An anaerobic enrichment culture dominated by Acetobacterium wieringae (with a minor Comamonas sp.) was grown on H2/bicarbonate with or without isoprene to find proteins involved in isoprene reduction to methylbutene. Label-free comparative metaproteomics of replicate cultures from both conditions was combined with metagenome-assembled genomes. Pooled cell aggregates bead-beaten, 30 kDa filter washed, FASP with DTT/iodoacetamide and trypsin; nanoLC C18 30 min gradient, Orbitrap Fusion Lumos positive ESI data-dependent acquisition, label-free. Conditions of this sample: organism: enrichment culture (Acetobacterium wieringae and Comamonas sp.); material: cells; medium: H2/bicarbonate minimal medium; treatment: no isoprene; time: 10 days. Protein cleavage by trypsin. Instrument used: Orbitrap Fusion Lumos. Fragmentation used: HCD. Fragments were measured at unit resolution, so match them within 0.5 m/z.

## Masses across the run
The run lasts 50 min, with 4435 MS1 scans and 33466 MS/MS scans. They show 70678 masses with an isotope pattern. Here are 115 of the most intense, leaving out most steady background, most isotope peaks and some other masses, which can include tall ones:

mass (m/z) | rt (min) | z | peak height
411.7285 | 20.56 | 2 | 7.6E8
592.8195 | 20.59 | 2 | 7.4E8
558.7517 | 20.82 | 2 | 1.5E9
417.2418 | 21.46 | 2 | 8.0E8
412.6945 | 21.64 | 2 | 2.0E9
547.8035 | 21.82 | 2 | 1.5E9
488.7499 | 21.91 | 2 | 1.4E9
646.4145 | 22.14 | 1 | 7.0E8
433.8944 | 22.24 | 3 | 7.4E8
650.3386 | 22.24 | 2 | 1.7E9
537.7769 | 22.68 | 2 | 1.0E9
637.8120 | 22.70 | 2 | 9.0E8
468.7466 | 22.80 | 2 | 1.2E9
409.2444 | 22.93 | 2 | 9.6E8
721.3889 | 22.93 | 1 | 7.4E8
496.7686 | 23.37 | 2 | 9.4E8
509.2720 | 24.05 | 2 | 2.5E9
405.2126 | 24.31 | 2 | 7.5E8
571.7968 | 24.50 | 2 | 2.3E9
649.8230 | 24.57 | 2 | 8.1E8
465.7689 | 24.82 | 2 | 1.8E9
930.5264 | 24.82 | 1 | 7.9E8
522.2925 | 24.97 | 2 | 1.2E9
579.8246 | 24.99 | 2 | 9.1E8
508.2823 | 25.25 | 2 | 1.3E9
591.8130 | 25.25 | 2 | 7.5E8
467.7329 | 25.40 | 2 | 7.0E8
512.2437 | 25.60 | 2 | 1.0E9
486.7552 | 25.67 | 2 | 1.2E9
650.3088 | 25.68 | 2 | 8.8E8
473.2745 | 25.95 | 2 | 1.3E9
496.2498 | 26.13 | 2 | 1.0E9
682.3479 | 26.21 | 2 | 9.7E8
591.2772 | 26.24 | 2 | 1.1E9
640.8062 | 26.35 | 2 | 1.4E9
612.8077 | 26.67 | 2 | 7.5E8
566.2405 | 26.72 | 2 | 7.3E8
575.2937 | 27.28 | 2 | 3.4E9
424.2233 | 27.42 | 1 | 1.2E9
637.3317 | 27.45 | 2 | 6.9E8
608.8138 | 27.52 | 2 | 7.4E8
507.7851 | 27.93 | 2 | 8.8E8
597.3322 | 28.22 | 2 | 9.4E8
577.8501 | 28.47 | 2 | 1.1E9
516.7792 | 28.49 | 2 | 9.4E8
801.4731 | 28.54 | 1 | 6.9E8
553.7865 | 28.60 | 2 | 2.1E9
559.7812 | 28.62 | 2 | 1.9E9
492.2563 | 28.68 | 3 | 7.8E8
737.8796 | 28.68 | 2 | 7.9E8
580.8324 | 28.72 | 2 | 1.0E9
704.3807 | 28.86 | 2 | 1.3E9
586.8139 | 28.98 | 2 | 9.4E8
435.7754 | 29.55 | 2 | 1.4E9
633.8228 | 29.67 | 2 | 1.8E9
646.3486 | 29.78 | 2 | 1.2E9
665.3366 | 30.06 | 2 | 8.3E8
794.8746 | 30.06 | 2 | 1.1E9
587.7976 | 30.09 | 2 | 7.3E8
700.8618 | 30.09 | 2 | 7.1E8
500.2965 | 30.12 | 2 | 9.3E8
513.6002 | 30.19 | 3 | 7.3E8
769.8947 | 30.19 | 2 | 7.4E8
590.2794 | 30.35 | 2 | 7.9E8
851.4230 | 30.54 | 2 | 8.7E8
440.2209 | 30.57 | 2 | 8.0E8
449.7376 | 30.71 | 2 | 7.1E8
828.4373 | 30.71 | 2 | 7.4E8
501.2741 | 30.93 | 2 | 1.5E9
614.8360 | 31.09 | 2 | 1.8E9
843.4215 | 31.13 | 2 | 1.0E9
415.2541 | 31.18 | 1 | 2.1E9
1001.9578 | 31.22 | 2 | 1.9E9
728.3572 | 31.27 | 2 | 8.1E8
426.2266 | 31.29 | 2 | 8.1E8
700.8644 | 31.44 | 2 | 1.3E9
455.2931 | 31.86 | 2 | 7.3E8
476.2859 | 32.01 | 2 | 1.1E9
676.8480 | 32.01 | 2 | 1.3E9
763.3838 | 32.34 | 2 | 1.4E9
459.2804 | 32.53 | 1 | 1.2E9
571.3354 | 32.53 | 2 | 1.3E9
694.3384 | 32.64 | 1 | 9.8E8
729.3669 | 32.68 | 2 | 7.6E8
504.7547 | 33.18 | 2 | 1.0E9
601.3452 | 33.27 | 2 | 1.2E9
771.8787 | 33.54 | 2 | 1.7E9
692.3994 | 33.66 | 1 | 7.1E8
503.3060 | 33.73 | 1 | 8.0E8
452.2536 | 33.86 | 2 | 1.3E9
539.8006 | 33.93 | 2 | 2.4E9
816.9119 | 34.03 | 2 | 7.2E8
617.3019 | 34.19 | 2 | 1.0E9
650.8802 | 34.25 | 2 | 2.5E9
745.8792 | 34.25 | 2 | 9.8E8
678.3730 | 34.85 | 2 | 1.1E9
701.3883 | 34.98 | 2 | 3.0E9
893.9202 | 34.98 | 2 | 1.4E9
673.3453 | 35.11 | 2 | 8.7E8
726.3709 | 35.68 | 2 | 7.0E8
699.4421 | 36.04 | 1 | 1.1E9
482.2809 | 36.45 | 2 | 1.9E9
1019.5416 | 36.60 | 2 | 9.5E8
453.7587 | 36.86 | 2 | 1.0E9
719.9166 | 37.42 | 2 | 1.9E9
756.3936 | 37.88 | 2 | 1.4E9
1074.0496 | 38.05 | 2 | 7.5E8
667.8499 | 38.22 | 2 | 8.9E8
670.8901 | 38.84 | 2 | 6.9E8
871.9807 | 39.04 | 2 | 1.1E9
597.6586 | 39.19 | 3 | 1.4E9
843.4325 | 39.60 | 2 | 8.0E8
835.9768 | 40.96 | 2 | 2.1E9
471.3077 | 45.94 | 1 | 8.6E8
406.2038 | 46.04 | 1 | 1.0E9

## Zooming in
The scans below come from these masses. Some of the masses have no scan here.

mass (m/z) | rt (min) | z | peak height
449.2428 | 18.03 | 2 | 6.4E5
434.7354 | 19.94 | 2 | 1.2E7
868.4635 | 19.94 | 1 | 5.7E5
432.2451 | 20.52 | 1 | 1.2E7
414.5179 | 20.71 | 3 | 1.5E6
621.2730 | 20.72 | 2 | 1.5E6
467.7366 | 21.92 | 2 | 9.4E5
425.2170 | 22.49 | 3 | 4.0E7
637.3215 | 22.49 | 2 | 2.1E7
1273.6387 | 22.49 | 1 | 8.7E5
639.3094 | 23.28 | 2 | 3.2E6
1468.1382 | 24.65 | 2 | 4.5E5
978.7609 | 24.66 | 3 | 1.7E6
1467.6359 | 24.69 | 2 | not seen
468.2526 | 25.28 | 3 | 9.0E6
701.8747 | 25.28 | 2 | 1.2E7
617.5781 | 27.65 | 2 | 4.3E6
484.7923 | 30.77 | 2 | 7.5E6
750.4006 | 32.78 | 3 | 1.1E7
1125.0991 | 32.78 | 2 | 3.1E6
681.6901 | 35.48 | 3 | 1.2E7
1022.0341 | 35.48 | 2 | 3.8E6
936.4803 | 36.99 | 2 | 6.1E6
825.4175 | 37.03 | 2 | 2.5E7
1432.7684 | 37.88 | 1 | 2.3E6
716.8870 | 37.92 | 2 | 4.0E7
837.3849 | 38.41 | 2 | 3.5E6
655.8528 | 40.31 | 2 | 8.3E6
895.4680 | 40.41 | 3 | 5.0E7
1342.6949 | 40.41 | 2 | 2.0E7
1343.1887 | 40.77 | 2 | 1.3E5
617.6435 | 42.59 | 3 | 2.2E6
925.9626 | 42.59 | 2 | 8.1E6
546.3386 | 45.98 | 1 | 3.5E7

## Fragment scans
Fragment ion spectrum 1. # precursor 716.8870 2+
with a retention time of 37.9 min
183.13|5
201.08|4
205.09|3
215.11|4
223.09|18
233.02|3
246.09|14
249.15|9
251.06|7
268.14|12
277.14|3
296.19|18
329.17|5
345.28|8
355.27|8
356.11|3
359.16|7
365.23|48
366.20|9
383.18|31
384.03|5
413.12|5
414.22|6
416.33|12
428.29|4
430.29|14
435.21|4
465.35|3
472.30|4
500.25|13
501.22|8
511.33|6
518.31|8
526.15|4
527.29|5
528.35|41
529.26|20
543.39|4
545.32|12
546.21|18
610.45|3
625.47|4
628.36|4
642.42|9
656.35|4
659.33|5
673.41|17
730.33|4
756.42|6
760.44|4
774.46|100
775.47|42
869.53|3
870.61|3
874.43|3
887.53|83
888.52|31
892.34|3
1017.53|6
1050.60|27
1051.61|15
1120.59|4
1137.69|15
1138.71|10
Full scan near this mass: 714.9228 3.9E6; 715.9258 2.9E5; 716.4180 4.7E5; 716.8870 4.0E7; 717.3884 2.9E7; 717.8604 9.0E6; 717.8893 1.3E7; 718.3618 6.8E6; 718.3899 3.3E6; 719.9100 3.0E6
Putative IDs:
- [Gln->pyro-Glu]-QAISYITQEAVVK, firm
Peaks accounted for: 246.09 (y2), 345.28 (y3), 416.33 (y4), 545.32 (y5), 673.41 (y6), 774.46 (y7), 887.53 (y8), 1050.60 (y9), 1137.69 (y10), 183.13 (b2), 296.19 (b3), 383.18 (b4), 546.21 (b5), 659.33 (b6), 760.44 (b7), 1017.53 (b9), 527.29 (y5-H2O), 656.35 (y6-NH3), 756.42 (y7-H2O), 869.53 (y8-H2O), 1120.59 (y10-NH3), 365.23 (b4-H2O), 642.42 (b6-NH3), 268.14 (a3), 355.27 (a4), 518.31 (a5), 528.35 (b5-H2O or y5-NH3), 384.03 (b4+i), 775.47 (y7+i), 1051.61 (y9+i), 1138.71 (y10+i)

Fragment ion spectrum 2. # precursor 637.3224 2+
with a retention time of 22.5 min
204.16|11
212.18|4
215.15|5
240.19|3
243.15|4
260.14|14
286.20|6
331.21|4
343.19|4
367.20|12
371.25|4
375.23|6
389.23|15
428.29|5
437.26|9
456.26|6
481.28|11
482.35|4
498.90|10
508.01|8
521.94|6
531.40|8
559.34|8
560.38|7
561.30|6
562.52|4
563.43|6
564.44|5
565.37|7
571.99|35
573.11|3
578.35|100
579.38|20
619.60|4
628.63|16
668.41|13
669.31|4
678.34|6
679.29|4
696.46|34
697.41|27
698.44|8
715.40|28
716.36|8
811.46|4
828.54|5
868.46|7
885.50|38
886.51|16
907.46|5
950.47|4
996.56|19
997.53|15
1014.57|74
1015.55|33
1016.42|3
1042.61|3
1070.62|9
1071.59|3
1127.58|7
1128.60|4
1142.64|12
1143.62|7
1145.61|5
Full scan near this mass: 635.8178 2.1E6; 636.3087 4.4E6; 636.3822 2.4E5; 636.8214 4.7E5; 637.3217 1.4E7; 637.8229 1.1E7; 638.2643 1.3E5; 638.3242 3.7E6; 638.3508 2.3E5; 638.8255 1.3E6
Putative IDs:
- MKEGIHPNYGK, firm
Peaks accounted for: 204.16 (y2), 367.20 (y3), 481.28 (y4), 578.35 (y5), 715.40 (y6), 828.54 (y7), 885.50 (y8), 1014.57 (y9), 508.01 (y9^2), 1142.64 (y10), 571.99 (y10^2), 260.14 (b2), 389.23 (b3), 559.34 (b5), 696.46 (b6), 907.46 (b8), 1070.62 (b9), 1127.58 (b10), 811.46 (y7-NH3), 868.46 (y8-NH3), 996.56 (y9-H2O), 498.90 (y9-H2O^2), 243.15 (b2-NH3), 371.25 (b3-H2O), 428.29 (b4-H2O), 678.34 (b6-H2O), 531.40 (a5), 668.41 (a6), 1042.61 (a9), 628.63 (prec-H2O^2), 482.35 (y4+i), 579.38 (y5+i), 716.36 (y6+i), 886.51 (y8+i), 1015.55 (y9+i), 1071.59 (b9+i), 1128.60 (b10+i), 1143.62 (y10+i)

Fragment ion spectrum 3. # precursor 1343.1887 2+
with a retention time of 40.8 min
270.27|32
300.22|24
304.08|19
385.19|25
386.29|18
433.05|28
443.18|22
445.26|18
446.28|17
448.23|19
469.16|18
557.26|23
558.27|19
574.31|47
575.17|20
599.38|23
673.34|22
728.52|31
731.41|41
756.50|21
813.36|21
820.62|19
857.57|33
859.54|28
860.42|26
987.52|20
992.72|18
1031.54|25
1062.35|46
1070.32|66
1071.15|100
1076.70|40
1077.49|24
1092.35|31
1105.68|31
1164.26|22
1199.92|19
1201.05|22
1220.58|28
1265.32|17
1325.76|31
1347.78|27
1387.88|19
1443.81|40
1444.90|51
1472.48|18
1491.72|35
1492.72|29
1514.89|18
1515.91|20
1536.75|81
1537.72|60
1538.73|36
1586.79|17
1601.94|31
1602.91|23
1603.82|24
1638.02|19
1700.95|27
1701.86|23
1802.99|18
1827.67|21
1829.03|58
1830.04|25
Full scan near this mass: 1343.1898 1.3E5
Putative IDs:
- IGVFEPLTGANAAGGELEVEGVELAN[Deamidated]K, good
Peaks accounted for: 731.41 (y7), 1387.88 (y13), 1444.90 (y14), 1515.91 (y15), 1586.79 (y16), 1700.95 (y17), 1829.03 (y19), 270.27 (b3), 756.50 (b7), 857.57 (b8), 1199.92 (y24-H2O^2), 728.52 (a7), 1701.86 (y17+i), 1830.04 (y19+i)

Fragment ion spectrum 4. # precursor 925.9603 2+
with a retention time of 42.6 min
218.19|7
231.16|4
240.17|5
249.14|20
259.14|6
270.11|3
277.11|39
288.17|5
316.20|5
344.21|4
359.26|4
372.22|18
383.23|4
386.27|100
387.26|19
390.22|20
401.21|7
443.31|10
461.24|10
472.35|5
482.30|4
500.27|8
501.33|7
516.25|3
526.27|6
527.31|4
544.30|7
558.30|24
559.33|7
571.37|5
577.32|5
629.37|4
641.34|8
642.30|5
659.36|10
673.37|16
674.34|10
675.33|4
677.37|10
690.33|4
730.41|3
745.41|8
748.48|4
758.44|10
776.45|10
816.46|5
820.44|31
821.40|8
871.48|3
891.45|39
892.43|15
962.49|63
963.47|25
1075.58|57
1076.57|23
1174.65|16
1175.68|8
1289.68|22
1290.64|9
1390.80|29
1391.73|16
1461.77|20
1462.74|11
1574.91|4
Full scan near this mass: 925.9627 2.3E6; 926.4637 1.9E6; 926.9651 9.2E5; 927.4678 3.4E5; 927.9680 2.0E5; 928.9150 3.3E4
Putative IDs:
- EFLATDVIAAFDGDPAAK, firm
Peaks accounted for: 218.19 (y2), 386.27 (y4), 501.33 (y5), 558.30 (y6), 673.37 (y7), 820.44 (y8), 891.45 (y9), 962.49 (y10), 1075.58 (y11), 1174.65 (y12), 1289.68 (y13), 1390.80 (y14), 1461.77 (y15), 1574.91 (y16), 277.11 (b2), 390.22 (b3), 461.24 (b4), 677.37 (b6), 776.45 (b7), 259.14 (b2-H2O), 372.22 (b3-H2O), 443.31 (b4-H2O), 544.30 (b5-H2O), 659.36 (b6-H2O), 758.44 (b7-H2O), 871.48 (b8-H2O), 249.14 (a2), 748.48 (a7), 387.26 (y4+i), 559.33 (y6+i), 821.40 (y8+i), 892.43 (y9+i), 963.47 (y10+i), 1076.57 (y11+i), 1175.68 (y12+i), 1290.64 (y13+i), 1391.73 (y14+i), 1462.74 (y15+i)

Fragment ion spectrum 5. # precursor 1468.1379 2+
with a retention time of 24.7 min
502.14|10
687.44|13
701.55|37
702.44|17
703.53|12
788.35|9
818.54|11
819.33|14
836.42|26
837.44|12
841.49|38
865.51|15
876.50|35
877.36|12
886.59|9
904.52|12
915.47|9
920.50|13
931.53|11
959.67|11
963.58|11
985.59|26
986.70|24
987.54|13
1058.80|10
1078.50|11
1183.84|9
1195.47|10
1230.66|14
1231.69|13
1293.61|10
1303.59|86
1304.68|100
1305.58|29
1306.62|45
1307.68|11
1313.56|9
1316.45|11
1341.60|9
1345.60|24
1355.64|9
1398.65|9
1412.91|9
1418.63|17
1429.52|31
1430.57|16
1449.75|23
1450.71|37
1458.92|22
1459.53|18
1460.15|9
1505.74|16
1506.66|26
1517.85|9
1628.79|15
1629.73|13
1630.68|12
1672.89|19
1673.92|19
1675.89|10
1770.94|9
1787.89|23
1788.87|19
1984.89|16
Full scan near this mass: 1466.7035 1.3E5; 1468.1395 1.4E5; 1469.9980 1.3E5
Putative IDs:
- MDEQTRDPNLNDSPNEQNPTSSESTK at M+1, tentative
Peaks accounted for: 836.42 (y8), 1078.50 (y10), 1418.63 (y13), 1505.74 (y14), 876.50 (b7), 1429.52 (b12), 1984.89 (b17), 819.33 (y8-NH3), 1303.59 (y12-H2O), 1458.92 (prec-H2O^2), 837.44 (y8+i), 877.36 (b7+i), 1430.57 (b12+i)

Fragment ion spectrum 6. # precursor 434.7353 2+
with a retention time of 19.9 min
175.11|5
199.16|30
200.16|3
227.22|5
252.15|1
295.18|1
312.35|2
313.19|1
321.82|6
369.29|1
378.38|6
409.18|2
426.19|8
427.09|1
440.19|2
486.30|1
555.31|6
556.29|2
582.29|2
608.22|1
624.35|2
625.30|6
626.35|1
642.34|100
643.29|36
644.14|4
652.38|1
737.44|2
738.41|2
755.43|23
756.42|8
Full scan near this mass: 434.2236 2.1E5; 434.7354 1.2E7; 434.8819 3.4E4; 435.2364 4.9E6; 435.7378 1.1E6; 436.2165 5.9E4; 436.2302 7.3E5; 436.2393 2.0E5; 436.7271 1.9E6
Putative IDs:
- IISENHR, firm
Peaks accounted for: 175.11 (y1), 312.35 (y2), 555.31 (y4), 642.34 (y5), 321.82 (y5^2), 755.43 (y6), 378.38 (y6^2), 227.22 (b2), 625.30 (y5-NH3), 737.44 (y6-H2O), 199.16 (a2), 556.29 (y4+i), 626.35 (y5-NH3+i), 643.29 (y5+i), 756.42 (y6+i)

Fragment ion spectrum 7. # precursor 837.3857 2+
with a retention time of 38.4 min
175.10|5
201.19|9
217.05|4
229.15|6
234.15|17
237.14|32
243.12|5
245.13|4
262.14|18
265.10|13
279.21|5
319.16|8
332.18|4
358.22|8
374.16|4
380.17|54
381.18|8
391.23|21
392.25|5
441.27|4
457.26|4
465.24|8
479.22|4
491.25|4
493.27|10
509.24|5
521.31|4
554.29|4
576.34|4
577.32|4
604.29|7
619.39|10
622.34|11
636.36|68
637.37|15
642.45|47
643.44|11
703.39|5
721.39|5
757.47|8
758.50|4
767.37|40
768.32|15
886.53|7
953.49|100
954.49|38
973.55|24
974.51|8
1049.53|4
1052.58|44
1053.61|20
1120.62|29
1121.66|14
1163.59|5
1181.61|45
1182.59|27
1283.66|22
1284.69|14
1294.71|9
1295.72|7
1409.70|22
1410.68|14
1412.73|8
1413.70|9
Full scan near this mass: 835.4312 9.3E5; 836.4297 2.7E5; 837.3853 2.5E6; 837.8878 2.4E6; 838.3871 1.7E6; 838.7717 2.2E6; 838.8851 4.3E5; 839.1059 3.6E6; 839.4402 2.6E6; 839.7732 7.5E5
Putative IDs:
- TYDIEVWMPSYNR, firm
Peaks accounted for: 175.10 (y1), 636.36 (y5), 767.37 (y6), 953.49 (y7), 1052.58 (y8), 1181.61 (y9), 1294.71 (y10), 1409.70 (y11), 265.10 (b2), 380.17 (b3), 493.27 (b4), 622.34 (b5), 721.39 (b6), 521.31 (y4-H2O), 619.39 (y5-NH3), 1163.59 (y9-H2O), 604.29 (b5-H2O), 703.39 (b6-H2O), 237.14 (a2), 465.24 (a4), 381.18 (b3+i), 637.37 (y5+i), 768.32 (y6+i), 954.49 (y7+i), 1053.61 (y8+i), 1182.59 (y9+i), 1295.72 (y10+i), 1410.68 (y11+i)

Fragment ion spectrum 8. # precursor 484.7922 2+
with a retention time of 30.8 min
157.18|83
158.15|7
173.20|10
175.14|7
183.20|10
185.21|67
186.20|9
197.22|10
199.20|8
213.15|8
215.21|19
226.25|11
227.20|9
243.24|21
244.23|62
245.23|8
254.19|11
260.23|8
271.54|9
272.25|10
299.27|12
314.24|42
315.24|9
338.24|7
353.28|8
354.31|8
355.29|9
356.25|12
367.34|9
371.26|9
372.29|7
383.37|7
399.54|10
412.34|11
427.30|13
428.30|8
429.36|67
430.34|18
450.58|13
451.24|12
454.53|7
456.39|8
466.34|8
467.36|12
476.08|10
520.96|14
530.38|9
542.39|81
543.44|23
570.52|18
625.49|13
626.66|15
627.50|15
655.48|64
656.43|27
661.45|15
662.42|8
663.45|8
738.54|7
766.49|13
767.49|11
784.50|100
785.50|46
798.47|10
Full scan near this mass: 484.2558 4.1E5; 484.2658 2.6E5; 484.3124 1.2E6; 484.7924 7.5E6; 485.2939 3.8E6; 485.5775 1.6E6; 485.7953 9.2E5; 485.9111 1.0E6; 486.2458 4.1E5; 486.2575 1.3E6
Putative IDs:
- ALEIIGQPK, firm
Peaks accounted for: 244.23 (y2), 372.29 (y3), 429.36 (y4), 215.21 (y4^2), 542.39 (y5), 655.48 (y6), 784.50 (y7), 185.21 (b2), 314.24 (b3), 427.30 (b4), 226.25 (y2-H2O), 355.29 (y3-NH3), 766.49 (y7-H2O), 157.18 (a2), 476.08 (prec-H2O^2), 430.34 (y4+i), 543.44 (y5+i), 656.43 (y6+i), 785.50 (y7+i)

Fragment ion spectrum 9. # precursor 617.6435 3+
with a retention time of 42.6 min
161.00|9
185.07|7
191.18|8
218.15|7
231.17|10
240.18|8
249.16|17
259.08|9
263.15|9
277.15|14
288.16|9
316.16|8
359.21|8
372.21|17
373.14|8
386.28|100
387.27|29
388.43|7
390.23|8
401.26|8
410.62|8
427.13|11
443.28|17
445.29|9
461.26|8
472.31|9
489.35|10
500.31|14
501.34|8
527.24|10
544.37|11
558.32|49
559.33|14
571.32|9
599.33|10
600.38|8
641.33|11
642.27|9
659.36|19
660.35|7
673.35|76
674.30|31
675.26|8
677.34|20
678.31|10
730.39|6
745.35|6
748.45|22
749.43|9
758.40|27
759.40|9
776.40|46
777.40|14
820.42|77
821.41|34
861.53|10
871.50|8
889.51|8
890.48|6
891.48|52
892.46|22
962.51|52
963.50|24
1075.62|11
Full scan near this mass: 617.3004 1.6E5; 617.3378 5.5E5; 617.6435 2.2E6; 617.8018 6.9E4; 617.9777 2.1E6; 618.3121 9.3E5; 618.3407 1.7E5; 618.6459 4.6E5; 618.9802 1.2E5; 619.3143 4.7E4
The same neutral mass as scan 4, in a different charge state and at about the same time. Shared peaks include scan 4's y4, y5, y6, y7, y8, y9, y10 and y11.
Putative IDs:
- EFLATDVIAAFDGDPAAK, firm
Peaks accounted for: 218.15 (y2), 386.28 (y4), 501.34 (y5), 558.32 (y6), 673.35 (y7), 820.42 (y8), 410.62 (y8^2), 891.48 (y9), 962.51 (y10), 1075.62 (y11), 277.15 (b2), 390.23 (b3), 461.26 (b4), 677.34 (b6), 776.40 (b7), 889.51 (b8), 259.08 (b2-H2O), 372.21 (b3-H2O), 443.28 (b4-H2O), 544.37 (b5-H2O), 659.36 (b6-H2O), 758.40 (b7-H2O), 871.50 (b8-H2O), 249.16 (a2), 748.45 (a7), 861.53 (y17^2 or a8), 387.27 (y4+i), 559.33 (y6+i), 660.35 (b6-H2O+i), 674.30 (y7+i), 678.31 (b6+i), 759.40 (b7-H2O+i), 777.40 (b7+i), 821.41 (y8+i), 892.46 (y9+i), 963.50 (y10+i)

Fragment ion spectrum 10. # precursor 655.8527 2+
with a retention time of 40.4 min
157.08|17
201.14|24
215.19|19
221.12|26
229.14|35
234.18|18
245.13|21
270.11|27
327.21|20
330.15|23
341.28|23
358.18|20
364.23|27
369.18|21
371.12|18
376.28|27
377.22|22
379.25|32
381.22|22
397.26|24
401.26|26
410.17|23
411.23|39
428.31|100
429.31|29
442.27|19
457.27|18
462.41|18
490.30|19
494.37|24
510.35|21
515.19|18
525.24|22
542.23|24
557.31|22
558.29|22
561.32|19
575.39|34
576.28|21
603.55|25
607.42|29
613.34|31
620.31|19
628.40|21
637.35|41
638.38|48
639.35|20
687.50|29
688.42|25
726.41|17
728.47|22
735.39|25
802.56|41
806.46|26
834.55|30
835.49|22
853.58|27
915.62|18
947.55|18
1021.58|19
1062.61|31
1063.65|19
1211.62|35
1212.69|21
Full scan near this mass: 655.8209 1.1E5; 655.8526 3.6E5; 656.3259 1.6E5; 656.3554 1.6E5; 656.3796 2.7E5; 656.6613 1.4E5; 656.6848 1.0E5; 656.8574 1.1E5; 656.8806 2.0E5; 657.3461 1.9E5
Putative IDs:
- VGGDEFVILFSK, good
Peaks accounted for: 234.18 (y2), 381.22 (y3), 494.37 (y4), 607.42 (y5), 853.58 (y7), 1211.62 (y11), 157.08 (b2), 364.23 (y3-NH3), 1212.69 (y11+i)

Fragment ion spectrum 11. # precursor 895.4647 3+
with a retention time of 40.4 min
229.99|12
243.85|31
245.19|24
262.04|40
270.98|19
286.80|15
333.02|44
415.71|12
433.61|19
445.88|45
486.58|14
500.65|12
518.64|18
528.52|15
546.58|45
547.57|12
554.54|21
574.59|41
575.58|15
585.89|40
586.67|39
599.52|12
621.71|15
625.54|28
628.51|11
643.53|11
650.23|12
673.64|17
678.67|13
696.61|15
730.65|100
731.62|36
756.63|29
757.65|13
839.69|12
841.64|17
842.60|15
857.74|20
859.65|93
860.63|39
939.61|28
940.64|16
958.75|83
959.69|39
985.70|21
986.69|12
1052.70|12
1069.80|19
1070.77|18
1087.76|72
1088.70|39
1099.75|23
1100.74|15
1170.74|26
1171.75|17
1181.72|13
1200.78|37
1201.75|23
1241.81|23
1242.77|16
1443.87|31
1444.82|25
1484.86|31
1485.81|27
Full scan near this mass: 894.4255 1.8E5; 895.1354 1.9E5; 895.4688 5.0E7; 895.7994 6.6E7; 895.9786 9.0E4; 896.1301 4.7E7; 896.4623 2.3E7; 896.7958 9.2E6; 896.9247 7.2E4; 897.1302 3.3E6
Putative IDs:
- IGVFEPLTGANAAGGELEVEGVELANK, firm
Peaks accounted for: 574.59 (y5), 673.64 (y6), 730.65 (y7), 859.65 (y8), 958.75 (y9), 1087.76 (y10), 1200.78 (y11), 1443.87 (y14), 546.58 (b5), 643.53 (b6), 756.63 (b7), 857.74 (b8), 985.70 (b10), 1099.75 (b11), 1170.74 (b12), 1241.81 (b13), 621.71 (b13^2), 650.23 (b14^2), 678.67 (b15^2), 1484.86 (b16), 528.52 (b5-H2O), 625.54 (b6-H2O), 839.69 (b8-H2O), 841.64 (y8-H2O or y17-H2O^2), 547.57 (b5+i), 575.58 (y5+i), 731.62 (y7+i), 757.65 (b7+i), 860.63 (y8+i), 959.69 (y9+i), 986.69 (b10+i), 1088.70 (y10+i), 1100.74 (b11+i), 1171.75 (b12+i), 1201.75 (y11+i), 1242.77 (b13+i), 1444.82 (y14+i), 1485.81 (b16+i)

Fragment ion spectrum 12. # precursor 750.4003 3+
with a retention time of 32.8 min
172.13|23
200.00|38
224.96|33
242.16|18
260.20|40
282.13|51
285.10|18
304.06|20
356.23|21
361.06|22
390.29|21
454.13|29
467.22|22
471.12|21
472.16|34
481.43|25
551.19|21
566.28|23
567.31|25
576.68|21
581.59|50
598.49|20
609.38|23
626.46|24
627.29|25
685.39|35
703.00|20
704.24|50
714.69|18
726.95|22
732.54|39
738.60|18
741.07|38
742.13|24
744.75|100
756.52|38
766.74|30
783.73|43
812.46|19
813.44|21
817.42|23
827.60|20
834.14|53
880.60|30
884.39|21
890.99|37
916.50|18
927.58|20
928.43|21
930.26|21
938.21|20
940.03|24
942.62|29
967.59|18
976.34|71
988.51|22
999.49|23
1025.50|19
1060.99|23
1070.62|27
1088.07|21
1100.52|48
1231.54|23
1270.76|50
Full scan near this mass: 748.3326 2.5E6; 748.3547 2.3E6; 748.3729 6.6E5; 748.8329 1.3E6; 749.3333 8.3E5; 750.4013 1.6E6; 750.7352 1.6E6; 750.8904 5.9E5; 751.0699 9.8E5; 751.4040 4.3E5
Putative IDs:
- QAVGNLTTGHAEQDAGVQLVLK, firm
Peaks accounted for: 260.20 (y2), 472.16 (y4), 756.52 (y7), 827.60 (y8), 942.62 (y9), 1070.62 (y10), 1270.76 (y12), 704.24 (y13^2), 783.73 (y15^2), 834.14 (y16^2), 976.34 (y19^2), 1025.50 (y20^2), 1060.99 (y21^2), 200.00 (b2), 356.23 (b4), 242.16 (y2-H2O), 282.13 (b3-NH3), 566.28 (b6-NH3), 703.00 (b14-H2O^2), 880.60 (b18-H2O^2), 172.13 (a2), 738.60 (b15-H2O^2 or y7-H2O), 744.75 (prec-H2O^3)

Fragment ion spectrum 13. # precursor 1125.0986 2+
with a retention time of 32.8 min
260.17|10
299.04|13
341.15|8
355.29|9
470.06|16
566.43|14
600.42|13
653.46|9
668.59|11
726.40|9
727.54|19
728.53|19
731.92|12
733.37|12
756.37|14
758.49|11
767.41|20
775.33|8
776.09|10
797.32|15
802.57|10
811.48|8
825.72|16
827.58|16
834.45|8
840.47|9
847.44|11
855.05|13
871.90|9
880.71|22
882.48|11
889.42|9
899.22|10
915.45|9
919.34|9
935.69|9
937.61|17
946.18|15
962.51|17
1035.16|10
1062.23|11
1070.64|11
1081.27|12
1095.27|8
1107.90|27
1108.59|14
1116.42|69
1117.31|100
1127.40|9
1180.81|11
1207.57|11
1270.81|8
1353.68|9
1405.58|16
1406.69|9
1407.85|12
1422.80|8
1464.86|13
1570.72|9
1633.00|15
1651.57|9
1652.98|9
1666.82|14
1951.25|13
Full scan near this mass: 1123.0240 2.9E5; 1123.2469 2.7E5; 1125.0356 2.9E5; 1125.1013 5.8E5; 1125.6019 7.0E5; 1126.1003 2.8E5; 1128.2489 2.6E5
Same neutral mass as scan 12, in a different charge state and at about the same time. The peaks in common include scan 12's y2, y7, y8, y10 and y12.
Putative IDs:
- QAVGNLTTGHAEQDAGVQLVLK, firm
Peaks accounted for: 260.17 (y2), 600.42 (y5), 756.37 (y7), 827.58 (y8), 1070.64 (y10), 1270.81 (y12), 1407.85 (y13), 1464.86 (y14), 1666.82 (y16), 1951.25 (y19), 299.04 (b3), 470.06 (b5), 1422.80 (b14), 776.09 (b16^2), 889.42 (b18^2), 946.18 (b19^2), 341.15 (y3-H2O), 566.43 (b6-NH3), 767.41 (b8-H2O), 962.51 (b10-NH3), 1405.58 (b14-NH3), 1116.42 (prec-H2O^2), 1406.69 (b14-NH3+i)

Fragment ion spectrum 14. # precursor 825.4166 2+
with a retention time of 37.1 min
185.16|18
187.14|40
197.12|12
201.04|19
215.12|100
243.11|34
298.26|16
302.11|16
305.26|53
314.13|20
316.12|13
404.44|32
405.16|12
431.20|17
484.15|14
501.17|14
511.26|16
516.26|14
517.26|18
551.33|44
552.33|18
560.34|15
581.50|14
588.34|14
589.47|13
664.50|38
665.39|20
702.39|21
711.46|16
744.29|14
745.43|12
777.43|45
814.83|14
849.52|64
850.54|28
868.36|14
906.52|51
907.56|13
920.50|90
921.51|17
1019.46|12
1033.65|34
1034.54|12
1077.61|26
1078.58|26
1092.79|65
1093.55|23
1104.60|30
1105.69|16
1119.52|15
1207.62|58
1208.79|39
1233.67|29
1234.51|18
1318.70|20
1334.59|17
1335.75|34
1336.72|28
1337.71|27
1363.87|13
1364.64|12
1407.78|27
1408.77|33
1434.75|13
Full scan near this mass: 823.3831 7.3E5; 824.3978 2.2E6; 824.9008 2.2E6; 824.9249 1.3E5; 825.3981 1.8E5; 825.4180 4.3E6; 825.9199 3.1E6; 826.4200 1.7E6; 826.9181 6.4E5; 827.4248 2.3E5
Putative IDs:
- ELAEN[Deamidated]GEEILFVGTK, good
Peaks accounted for: 305.26 (y3), 404.44 (y4), 551.33 (y5), 664.50 (y6), 777.43 (y7), 906.52 (y8), 1092.79 (y10), 1207.62 (y11), 1407.78 (y13), 243.11 (b2), 314.13 (b3), 744.29 (b7), 1318.70 (y12-H2O), 215.12 (a2), 552.33 (y5+i), 665.39 (y6+i), 907.56 (y8+i), 1208.79 (y11+i)

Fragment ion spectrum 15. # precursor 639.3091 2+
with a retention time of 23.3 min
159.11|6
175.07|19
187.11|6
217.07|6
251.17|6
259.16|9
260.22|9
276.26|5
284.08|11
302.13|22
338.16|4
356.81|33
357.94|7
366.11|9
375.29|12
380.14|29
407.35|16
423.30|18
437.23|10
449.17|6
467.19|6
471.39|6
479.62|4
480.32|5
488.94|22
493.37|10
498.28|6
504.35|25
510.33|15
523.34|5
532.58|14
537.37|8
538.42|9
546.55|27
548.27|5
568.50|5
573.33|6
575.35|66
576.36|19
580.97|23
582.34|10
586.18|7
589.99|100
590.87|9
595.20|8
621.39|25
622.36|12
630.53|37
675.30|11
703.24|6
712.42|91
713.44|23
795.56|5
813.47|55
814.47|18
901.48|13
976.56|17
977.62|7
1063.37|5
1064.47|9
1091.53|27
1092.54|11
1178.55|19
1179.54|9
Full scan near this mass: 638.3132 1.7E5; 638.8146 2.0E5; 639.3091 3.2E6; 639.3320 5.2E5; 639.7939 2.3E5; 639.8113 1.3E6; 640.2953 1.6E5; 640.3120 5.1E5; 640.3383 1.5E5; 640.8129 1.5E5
Putative IDs:
- VSDYTHAEVTR, firm
Peaks accounted for: 175.07 (y1), 276.26 (y2), 375.29 (y3), 504.35 (y4), 575.35 (y5), 712.42 (y6), 356.81 (y6^2), 813.47 (y7), 407.35 (y7^2), 976.56 (y8), 488.94 (y8^2), 1091.53 (y9), 546.55 (y9^2), 1178.55 (y10), 589.99 (y10^2), 187.11 (b2), 302.13 (b3), 703.24 (b6), 259.16 (y2-NH3), 795.56 (y7-H2O), 580.97 (y10-H2O^2), 284.08 (b3-H2O), 548.27 (b5-H2O), 159.11 (a2), 437.23 (a4), 675.30 (a6), 630.53 (prec-H2O^2), 576.36 (y5+i), 713.44 (y6+i), 814.47 (y7+i), 977.62 (y8+i), 1092.54 (y9+i), 1179.54 (y10+i)

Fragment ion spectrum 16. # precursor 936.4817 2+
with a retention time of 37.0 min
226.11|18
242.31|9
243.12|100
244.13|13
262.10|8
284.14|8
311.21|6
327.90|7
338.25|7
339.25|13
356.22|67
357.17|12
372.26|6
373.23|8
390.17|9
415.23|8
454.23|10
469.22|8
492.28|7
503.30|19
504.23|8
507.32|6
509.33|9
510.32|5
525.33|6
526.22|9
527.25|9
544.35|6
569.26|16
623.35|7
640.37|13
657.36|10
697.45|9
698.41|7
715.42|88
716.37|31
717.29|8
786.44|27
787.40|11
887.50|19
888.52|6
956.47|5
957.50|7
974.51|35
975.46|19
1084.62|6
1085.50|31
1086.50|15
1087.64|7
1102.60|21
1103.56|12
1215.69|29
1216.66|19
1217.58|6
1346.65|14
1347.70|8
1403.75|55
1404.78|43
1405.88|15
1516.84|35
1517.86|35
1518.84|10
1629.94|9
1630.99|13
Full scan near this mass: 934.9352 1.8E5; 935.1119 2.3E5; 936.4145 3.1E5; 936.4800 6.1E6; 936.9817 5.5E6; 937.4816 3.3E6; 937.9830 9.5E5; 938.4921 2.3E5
Putative IDs:
- NQILGMIQSTAPDLQDK, firm
Peaks accounted for: 262.10 (y2), 390.17 (y3), 503.30 (y4), 715.42 (y6), 786.44 (y7), 887.50 (y8), 974.51 (y9), 1102.60 (y10), 1215.69 (y11), 1346.65 (y12), 1403.75 (y13), 1516.84 (y14), 1629.94 (y15), 243.12 (b2), 356.22 (b3), 469.22 (b4), 526.22 (b5), 657.36 (b6), 372.26 (y3-H2O), 373.23 (y3-NH3), 697.45 (y6-H2O), 956.47 (y9-H2O), 1084.62 (y10-H2O), 1085.50 (y10-NH3), 226.11 (b2-NH3), 338.25 (b3-H2O), 339.25 (b3-NH3), 509.33 (b5-NH3), 640.37 (b6-NH3), 357.17 (b3+i), 504.23 (y4+i), 716.37 (y6+i), 787.40 (y7+i), 888.52 (y8+i), 975.46 (y9+i), 1103.56 (y10+i), 1216.66 (y11+i), 1347.70 (y12+i), 1404.78 (y13+i), 1517.86 (y14+i)

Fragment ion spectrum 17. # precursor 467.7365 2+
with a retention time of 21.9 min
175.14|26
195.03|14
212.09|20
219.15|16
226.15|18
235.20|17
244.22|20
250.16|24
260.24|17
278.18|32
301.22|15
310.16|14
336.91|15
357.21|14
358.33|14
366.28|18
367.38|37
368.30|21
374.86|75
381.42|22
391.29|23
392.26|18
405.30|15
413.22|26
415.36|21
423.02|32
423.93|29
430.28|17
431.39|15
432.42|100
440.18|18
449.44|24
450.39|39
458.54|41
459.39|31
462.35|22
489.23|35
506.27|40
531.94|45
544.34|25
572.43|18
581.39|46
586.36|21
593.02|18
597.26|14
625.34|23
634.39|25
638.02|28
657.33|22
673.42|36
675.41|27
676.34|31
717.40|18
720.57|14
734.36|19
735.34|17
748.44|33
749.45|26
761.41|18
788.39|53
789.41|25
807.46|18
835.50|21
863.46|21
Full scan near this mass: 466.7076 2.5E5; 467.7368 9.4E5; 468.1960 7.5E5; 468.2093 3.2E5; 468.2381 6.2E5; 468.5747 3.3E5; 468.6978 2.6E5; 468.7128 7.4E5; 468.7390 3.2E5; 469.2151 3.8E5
Putative IDs:
- AN[Deamidated]NKDLMK, good
- ANN[Deamidated]KDLMK, speculative
Peaks accounted for (top candidate): 278.18 (y2), 391.29 (y3), 506.27 (y4), 634.39 (y5), 748.44 (y6), 374.86 (y6^2), 863.46 (y7), 432.42 (y7^2), 301.22 (b3), 544.34 (b5), 657.33 (b6), 788.39 (b7), 458.54 (prec-H2O^2), 789.41 (b7+i)

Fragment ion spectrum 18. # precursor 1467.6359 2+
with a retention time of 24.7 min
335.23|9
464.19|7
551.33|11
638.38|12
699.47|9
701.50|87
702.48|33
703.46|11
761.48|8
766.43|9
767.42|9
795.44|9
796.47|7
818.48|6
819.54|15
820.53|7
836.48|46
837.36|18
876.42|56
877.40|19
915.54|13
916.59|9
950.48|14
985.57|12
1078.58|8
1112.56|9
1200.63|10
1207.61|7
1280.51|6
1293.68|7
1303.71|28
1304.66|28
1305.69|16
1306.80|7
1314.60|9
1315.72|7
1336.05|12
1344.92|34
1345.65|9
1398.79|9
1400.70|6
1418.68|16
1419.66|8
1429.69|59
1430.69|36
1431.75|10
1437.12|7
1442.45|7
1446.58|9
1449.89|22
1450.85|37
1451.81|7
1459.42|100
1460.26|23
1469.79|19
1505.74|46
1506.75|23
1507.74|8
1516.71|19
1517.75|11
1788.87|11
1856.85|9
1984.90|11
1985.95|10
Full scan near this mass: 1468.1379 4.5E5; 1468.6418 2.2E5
Putative IDs:
- MDEQTRDPNLNDSPNEQNPTSSESTK, firm
Peaks accounted for: 335.23 (y3), 464.19 (y4), 551.33 (y5), 638.38 (y6), 836.48 (y8), 950.48 (y9), 1078.58 (y10), 1207.61 (y11), 1418.68 (y13), 1505.74 (y14), 1280.51 (y23^2), 1344.92 (y24^2), 761.48 (b6), 876.42 (b7), 1200.63 (b10), 1314.60 (b11), 1429.69 (b12), 1516.71 (b13), 1856.85 (b16), 1984.90 (b17), 818.48 (y8-H2O), 1303.71 (y12-H2O), 1304.66 (y12-NH3), 1400.70 (y13-H2O), 915.54 (y17-H2O^2), 837.36 (y8+i), 877.40 (b7+i), 1305.69 (y12-NH3+i), 1315.72 (b11+i), 1419.66 (y13+i), 1430.69 (b12+i), 1506.75 (y14+i), 1517.75 (b13+i), 1985.95 (b17+i)

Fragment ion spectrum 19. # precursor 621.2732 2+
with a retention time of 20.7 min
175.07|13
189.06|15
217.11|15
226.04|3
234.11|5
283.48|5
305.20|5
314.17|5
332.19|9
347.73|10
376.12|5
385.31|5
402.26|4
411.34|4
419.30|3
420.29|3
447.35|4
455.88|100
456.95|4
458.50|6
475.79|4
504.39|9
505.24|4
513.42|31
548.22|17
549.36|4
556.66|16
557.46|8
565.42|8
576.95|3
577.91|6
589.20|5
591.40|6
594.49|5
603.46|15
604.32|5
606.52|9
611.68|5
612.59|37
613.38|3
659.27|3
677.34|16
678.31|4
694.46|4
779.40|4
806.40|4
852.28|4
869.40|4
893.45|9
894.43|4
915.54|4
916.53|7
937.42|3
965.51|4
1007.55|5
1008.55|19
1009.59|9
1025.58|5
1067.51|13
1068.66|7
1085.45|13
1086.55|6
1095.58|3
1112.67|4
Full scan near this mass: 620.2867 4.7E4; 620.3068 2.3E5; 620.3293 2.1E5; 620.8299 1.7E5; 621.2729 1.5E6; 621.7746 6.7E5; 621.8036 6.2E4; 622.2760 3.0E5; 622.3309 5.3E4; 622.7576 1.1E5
Putative IDs:
- SEDSEEYARR, firm
Peaks accounted for: 175.07 (y1), 402.26 (y3), 565.42 (y4), 694.46 (y5), 347.73 (y5^2), 455.88 (y7^2), 1025.58 (y8), 513.42 (y8^2), 577.91 (y9^2), 217.11 (b2), 332.19 (b3), 419.30 (b4), 548.22 (b5), 677.34 (b6), 1067.51 (b9), 385.31 (y3-NH3), 806.40 (y6-NH3), 1007.55 (y8-H2O), 1008.55 (y8-NH3), 504.39 (y8-H2O^2), 314.17 (b3-H2O), 659.27 (b6-H2O), 189.06 (a2), 893.45 (y7-NH3 or b8-H2O), 612.59 (prec-H2O^2), 549.36 (b5+i), 678.31 (b6+i), 1009.59 (y8-NH3+i), 1068.66 (b9+i)

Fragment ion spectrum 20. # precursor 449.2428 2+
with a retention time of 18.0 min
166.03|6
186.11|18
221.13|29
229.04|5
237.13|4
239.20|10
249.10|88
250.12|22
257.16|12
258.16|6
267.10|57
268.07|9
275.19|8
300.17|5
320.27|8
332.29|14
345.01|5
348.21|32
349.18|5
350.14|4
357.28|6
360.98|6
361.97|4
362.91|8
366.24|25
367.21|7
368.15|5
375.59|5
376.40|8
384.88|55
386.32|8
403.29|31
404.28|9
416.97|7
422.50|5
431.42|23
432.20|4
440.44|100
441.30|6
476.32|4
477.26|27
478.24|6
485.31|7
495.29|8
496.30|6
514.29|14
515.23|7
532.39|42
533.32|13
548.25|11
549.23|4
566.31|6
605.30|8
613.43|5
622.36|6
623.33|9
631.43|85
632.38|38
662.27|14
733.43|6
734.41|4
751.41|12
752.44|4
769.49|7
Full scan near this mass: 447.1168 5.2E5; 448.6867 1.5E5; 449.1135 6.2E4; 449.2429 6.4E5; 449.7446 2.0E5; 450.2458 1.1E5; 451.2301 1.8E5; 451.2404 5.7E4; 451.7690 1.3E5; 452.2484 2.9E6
Putative IDs:
- EHVEAGKK, firm
Peaks accounted for: 275.19 (y2), 332.29 (y3), 403.29 (y4), 532.39 (y5), 631.43 (y6), 384.88 (y7^2), 267.10 (b2), 366.24 (b3), 495.29 (b4), 566.31 (b5), 623.33 (b6), 751.41 (b7), 257.16 (y2-H2O), 386.32 (y4-NH3), 514.29 (y5-H2O), 613.43 (y6-H2O), 249.10 (b2-H2O), 348.21 (b3-H2O), 477.26 (b4-H2O), 548.25 (b5-H2O), 605.30 (b6-H2O), 733.43 (b7-H2O), 239.20 (a2), 440.44 (prec-H2O^2), 367.21 (b3+i), 404.28 (y4+i), 478.24 (b4-H2O+i), 533.32 (y5+i), 549.23 (b5-H2O+i), 632.38 (y6+i), 752.44 (b7+i)

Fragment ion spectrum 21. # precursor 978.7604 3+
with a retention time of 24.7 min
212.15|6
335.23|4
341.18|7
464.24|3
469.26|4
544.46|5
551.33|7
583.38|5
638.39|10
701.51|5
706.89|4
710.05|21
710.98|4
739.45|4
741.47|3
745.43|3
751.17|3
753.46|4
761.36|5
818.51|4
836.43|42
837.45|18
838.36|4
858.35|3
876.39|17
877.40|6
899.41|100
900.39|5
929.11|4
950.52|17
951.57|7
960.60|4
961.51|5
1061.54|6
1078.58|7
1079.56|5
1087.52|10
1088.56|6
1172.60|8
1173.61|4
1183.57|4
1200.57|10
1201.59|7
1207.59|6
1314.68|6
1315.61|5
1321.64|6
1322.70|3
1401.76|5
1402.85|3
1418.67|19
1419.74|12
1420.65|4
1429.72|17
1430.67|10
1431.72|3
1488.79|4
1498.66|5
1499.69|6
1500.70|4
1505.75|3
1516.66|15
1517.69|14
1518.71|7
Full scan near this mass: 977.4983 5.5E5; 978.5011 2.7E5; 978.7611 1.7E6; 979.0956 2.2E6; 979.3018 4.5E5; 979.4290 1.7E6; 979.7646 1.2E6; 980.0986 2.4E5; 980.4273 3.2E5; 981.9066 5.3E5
The same neutral mass as scan 18, in a different charge state and at about the same time. Shared peaks include scan 18's y5, y6, y8, y9, y10, y11, y13 and y14.
Putative IDs:
- MDEQTRDPNLNDSPNEQNPTSSESTK, firm
Peaks accounted for: 335.23 (y3), 464.24 (y4), 551.33 (y5), 638.39 (y6), 739.45 (y7), 836.43 (y8), 950.52 (y9), 1078.58 (y10), 1207.59 (y11), 1321.64 (y12), 1418.67 (y13), 710.05 (y13^2), 1505.75 (y14), 753.46 (y14^2), 761.36 (b6), 876.39 (b7), 544.46 (b9^2), 1200.57 (b10), 1314.68 (b11), 1429.72 (b12), 1516.66 (b13), 818.51 (y8-H2O), 1061.54 (y10-NH3), 1498.66 (b13-H2O), 1499.69 (b13-NH3), 1172.60 (a10), 1087.52 (b9 or y20^2), 837.45 (y8+i), 877.40 (b7+i), 951.57 (y9+i), 1079.56 (y10+i), 1201.59 (b10+i), 1315.61 (b11+i), 1322.70 (y12+i), 1419.74 (y13+i), 1430.67 (b12+i), 1500.70 (b13-NH3+i), 1517.69 (b13+i)

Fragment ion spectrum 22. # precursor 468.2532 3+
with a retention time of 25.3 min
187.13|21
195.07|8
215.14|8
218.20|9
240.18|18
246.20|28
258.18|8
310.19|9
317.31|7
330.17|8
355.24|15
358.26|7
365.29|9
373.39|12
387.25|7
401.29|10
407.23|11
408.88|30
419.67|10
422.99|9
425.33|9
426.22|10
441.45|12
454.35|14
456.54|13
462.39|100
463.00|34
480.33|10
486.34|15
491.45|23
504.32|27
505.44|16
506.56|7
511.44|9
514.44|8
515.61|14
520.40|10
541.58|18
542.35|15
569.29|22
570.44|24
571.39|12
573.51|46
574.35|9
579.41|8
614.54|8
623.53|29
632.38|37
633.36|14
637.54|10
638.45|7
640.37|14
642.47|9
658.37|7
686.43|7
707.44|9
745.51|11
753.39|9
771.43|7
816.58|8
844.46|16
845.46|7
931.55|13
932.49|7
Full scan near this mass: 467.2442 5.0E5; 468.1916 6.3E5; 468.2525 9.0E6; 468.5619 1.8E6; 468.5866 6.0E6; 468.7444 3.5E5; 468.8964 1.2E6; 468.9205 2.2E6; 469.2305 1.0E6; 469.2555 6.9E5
Putative IDs:
- EKDVDALKEEVK, firm
Peaks accounted for: 246.20 (y2), 504.32 (y4), 632.38 (y5), 745.51 (y6), 816.58 (y7), 408.88 (y7^2), 931.55 (y8), 573.51 (y10^2), 637.54 (y11^2), 258.18 (b2), 187.13 (b3^2), 658.37 (b6), 771.43 (b7), 579.41 (b10^2), 358.26 (y3-NH3), 486.34 (y4-H2O), 240.18 (b2-H2O), 355.24 (b3-H2O), 569.29 (b5-H2O), 441.45 (b8-H2O^2), 373.39 (y6^2 or b3), 462.39 (prec-H2O^3), 633.36 (y5+i), 932.49 (y8+i)

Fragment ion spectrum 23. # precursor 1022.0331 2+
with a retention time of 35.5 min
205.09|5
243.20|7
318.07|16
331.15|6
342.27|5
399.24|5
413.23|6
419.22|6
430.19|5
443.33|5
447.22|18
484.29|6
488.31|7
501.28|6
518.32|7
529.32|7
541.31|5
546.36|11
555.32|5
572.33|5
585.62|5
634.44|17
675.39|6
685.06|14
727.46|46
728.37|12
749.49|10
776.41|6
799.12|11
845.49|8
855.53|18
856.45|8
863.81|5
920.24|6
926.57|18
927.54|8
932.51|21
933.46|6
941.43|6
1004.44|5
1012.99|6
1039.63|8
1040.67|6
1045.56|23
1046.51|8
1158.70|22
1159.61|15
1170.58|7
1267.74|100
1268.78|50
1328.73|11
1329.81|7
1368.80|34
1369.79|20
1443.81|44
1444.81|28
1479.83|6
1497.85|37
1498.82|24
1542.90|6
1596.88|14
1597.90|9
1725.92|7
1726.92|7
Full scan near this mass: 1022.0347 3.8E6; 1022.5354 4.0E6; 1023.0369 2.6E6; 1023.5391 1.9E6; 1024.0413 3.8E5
Putative IDs:
- GFLEVETPMLAKPTPEGAR, firm
Peaks accounted for: 529.32 (y5), 727.46 (y7), 855.53 (y8), 926.57 (y9), 1039.63 (y10), 1267.74 (y12), 634.44 (y12^2), 1368.80 (y13), 685.06 (y13^2), 1497.85 (y14), 749.49 (y14^2), 1596.88 (y15), 799.12 (y15^2), 1725.92 (y16), 920.24 (y17^2), 205.09 (b2), 318.07 (b3), 447.22 (b4), 546.36 (b5), 675.39 (b6), 776.41 (b7), 1004.44 (b9), 1479.83 (y14-H2O), 419.22 (a4), 518.32 (a5), 845.49 (a8), 728.37 (y7+i), 927.54 (y9+i), 1040.67 (y10+i), 1268.78 (y12+i), 1369.79 (y13+i), 1498.82 (y14+i), 1597.90 (y15+i), 1726.92 (y16+i)

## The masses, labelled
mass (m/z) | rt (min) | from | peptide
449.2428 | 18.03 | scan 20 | EHVEAGKK
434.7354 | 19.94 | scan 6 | IISENHR
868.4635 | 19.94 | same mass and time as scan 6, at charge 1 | IISENHR
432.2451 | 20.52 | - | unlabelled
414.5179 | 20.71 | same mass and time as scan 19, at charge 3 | SEDSEEYARR
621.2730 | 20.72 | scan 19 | SEDSEEYARR
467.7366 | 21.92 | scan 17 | AN[Deamidated]NKDLMK (site uncertain)
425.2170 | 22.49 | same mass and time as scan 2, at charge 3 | MKEGIHPNYGK
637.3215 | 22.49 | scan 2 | MKEGIHPNYGK
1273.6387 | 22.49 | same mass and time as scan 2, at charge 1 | MKEGIHPNYGK
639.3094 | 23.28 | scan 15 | VSDYTHAEVTR
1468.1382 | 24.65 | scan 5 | MDEQTRDPNLNDSPNEQNPTSSESTK at M+1 (uncertain)
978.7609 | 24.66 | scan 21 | MDEQTRDPNLNDSPNEQNPTSSESTK
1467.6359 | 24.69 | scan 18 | MDEQTRDPNLNDSPNEQNPTSSESTK
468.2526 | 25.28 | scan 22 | EKDVDALKEEVK
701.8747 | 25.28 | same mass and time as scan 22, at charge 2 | EKDVDALKEEVK
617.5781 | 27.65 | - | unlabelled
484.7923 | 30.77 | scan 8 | ALEIIGQPK
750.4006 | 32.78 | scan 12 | QAVGNLTTGHAEQDAGVQLVLK
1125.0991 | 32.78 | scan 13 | QAVGNLTTGHAEQDAGVQLVLK
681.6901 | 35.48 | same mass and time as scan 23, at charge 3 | GFLEVETPMLAKPTPEGAR
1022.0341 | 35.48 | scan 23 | GFLEVETPMLAKPTPEGAR
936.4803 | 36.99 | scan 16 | NQILGMIQSTAPDLQDK
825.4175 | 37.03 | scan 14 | ELAEN[Deamidated]GEEILFVGTK
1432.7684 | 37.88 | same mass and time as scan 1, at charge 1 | [Gln->pyro-Glu]-QAISYITQEAVVK
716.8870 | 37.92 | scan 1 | [Gln->pyro-Glu]-QAISYITQEAVVK
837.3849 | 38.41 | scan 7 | TYDIEVWMPSYNR
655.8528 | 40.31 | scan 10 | VGGDEFVILFSK
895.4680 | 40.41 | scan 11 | IGVFEPLTGANAAGGELEVEGVELANK
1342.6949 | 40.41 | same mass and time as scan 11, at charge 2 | IGVFEPLTGANAAGGELEVEGVELANK
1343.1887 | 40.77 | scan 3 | IGVFEPLTGANAAGGELEVEGVELAN[Deamidated]K
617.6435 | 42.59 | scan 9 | EFLATDVIAAFDGDPAAK
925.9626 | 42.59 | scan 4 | EFLATDVIAAFDGDPAAK
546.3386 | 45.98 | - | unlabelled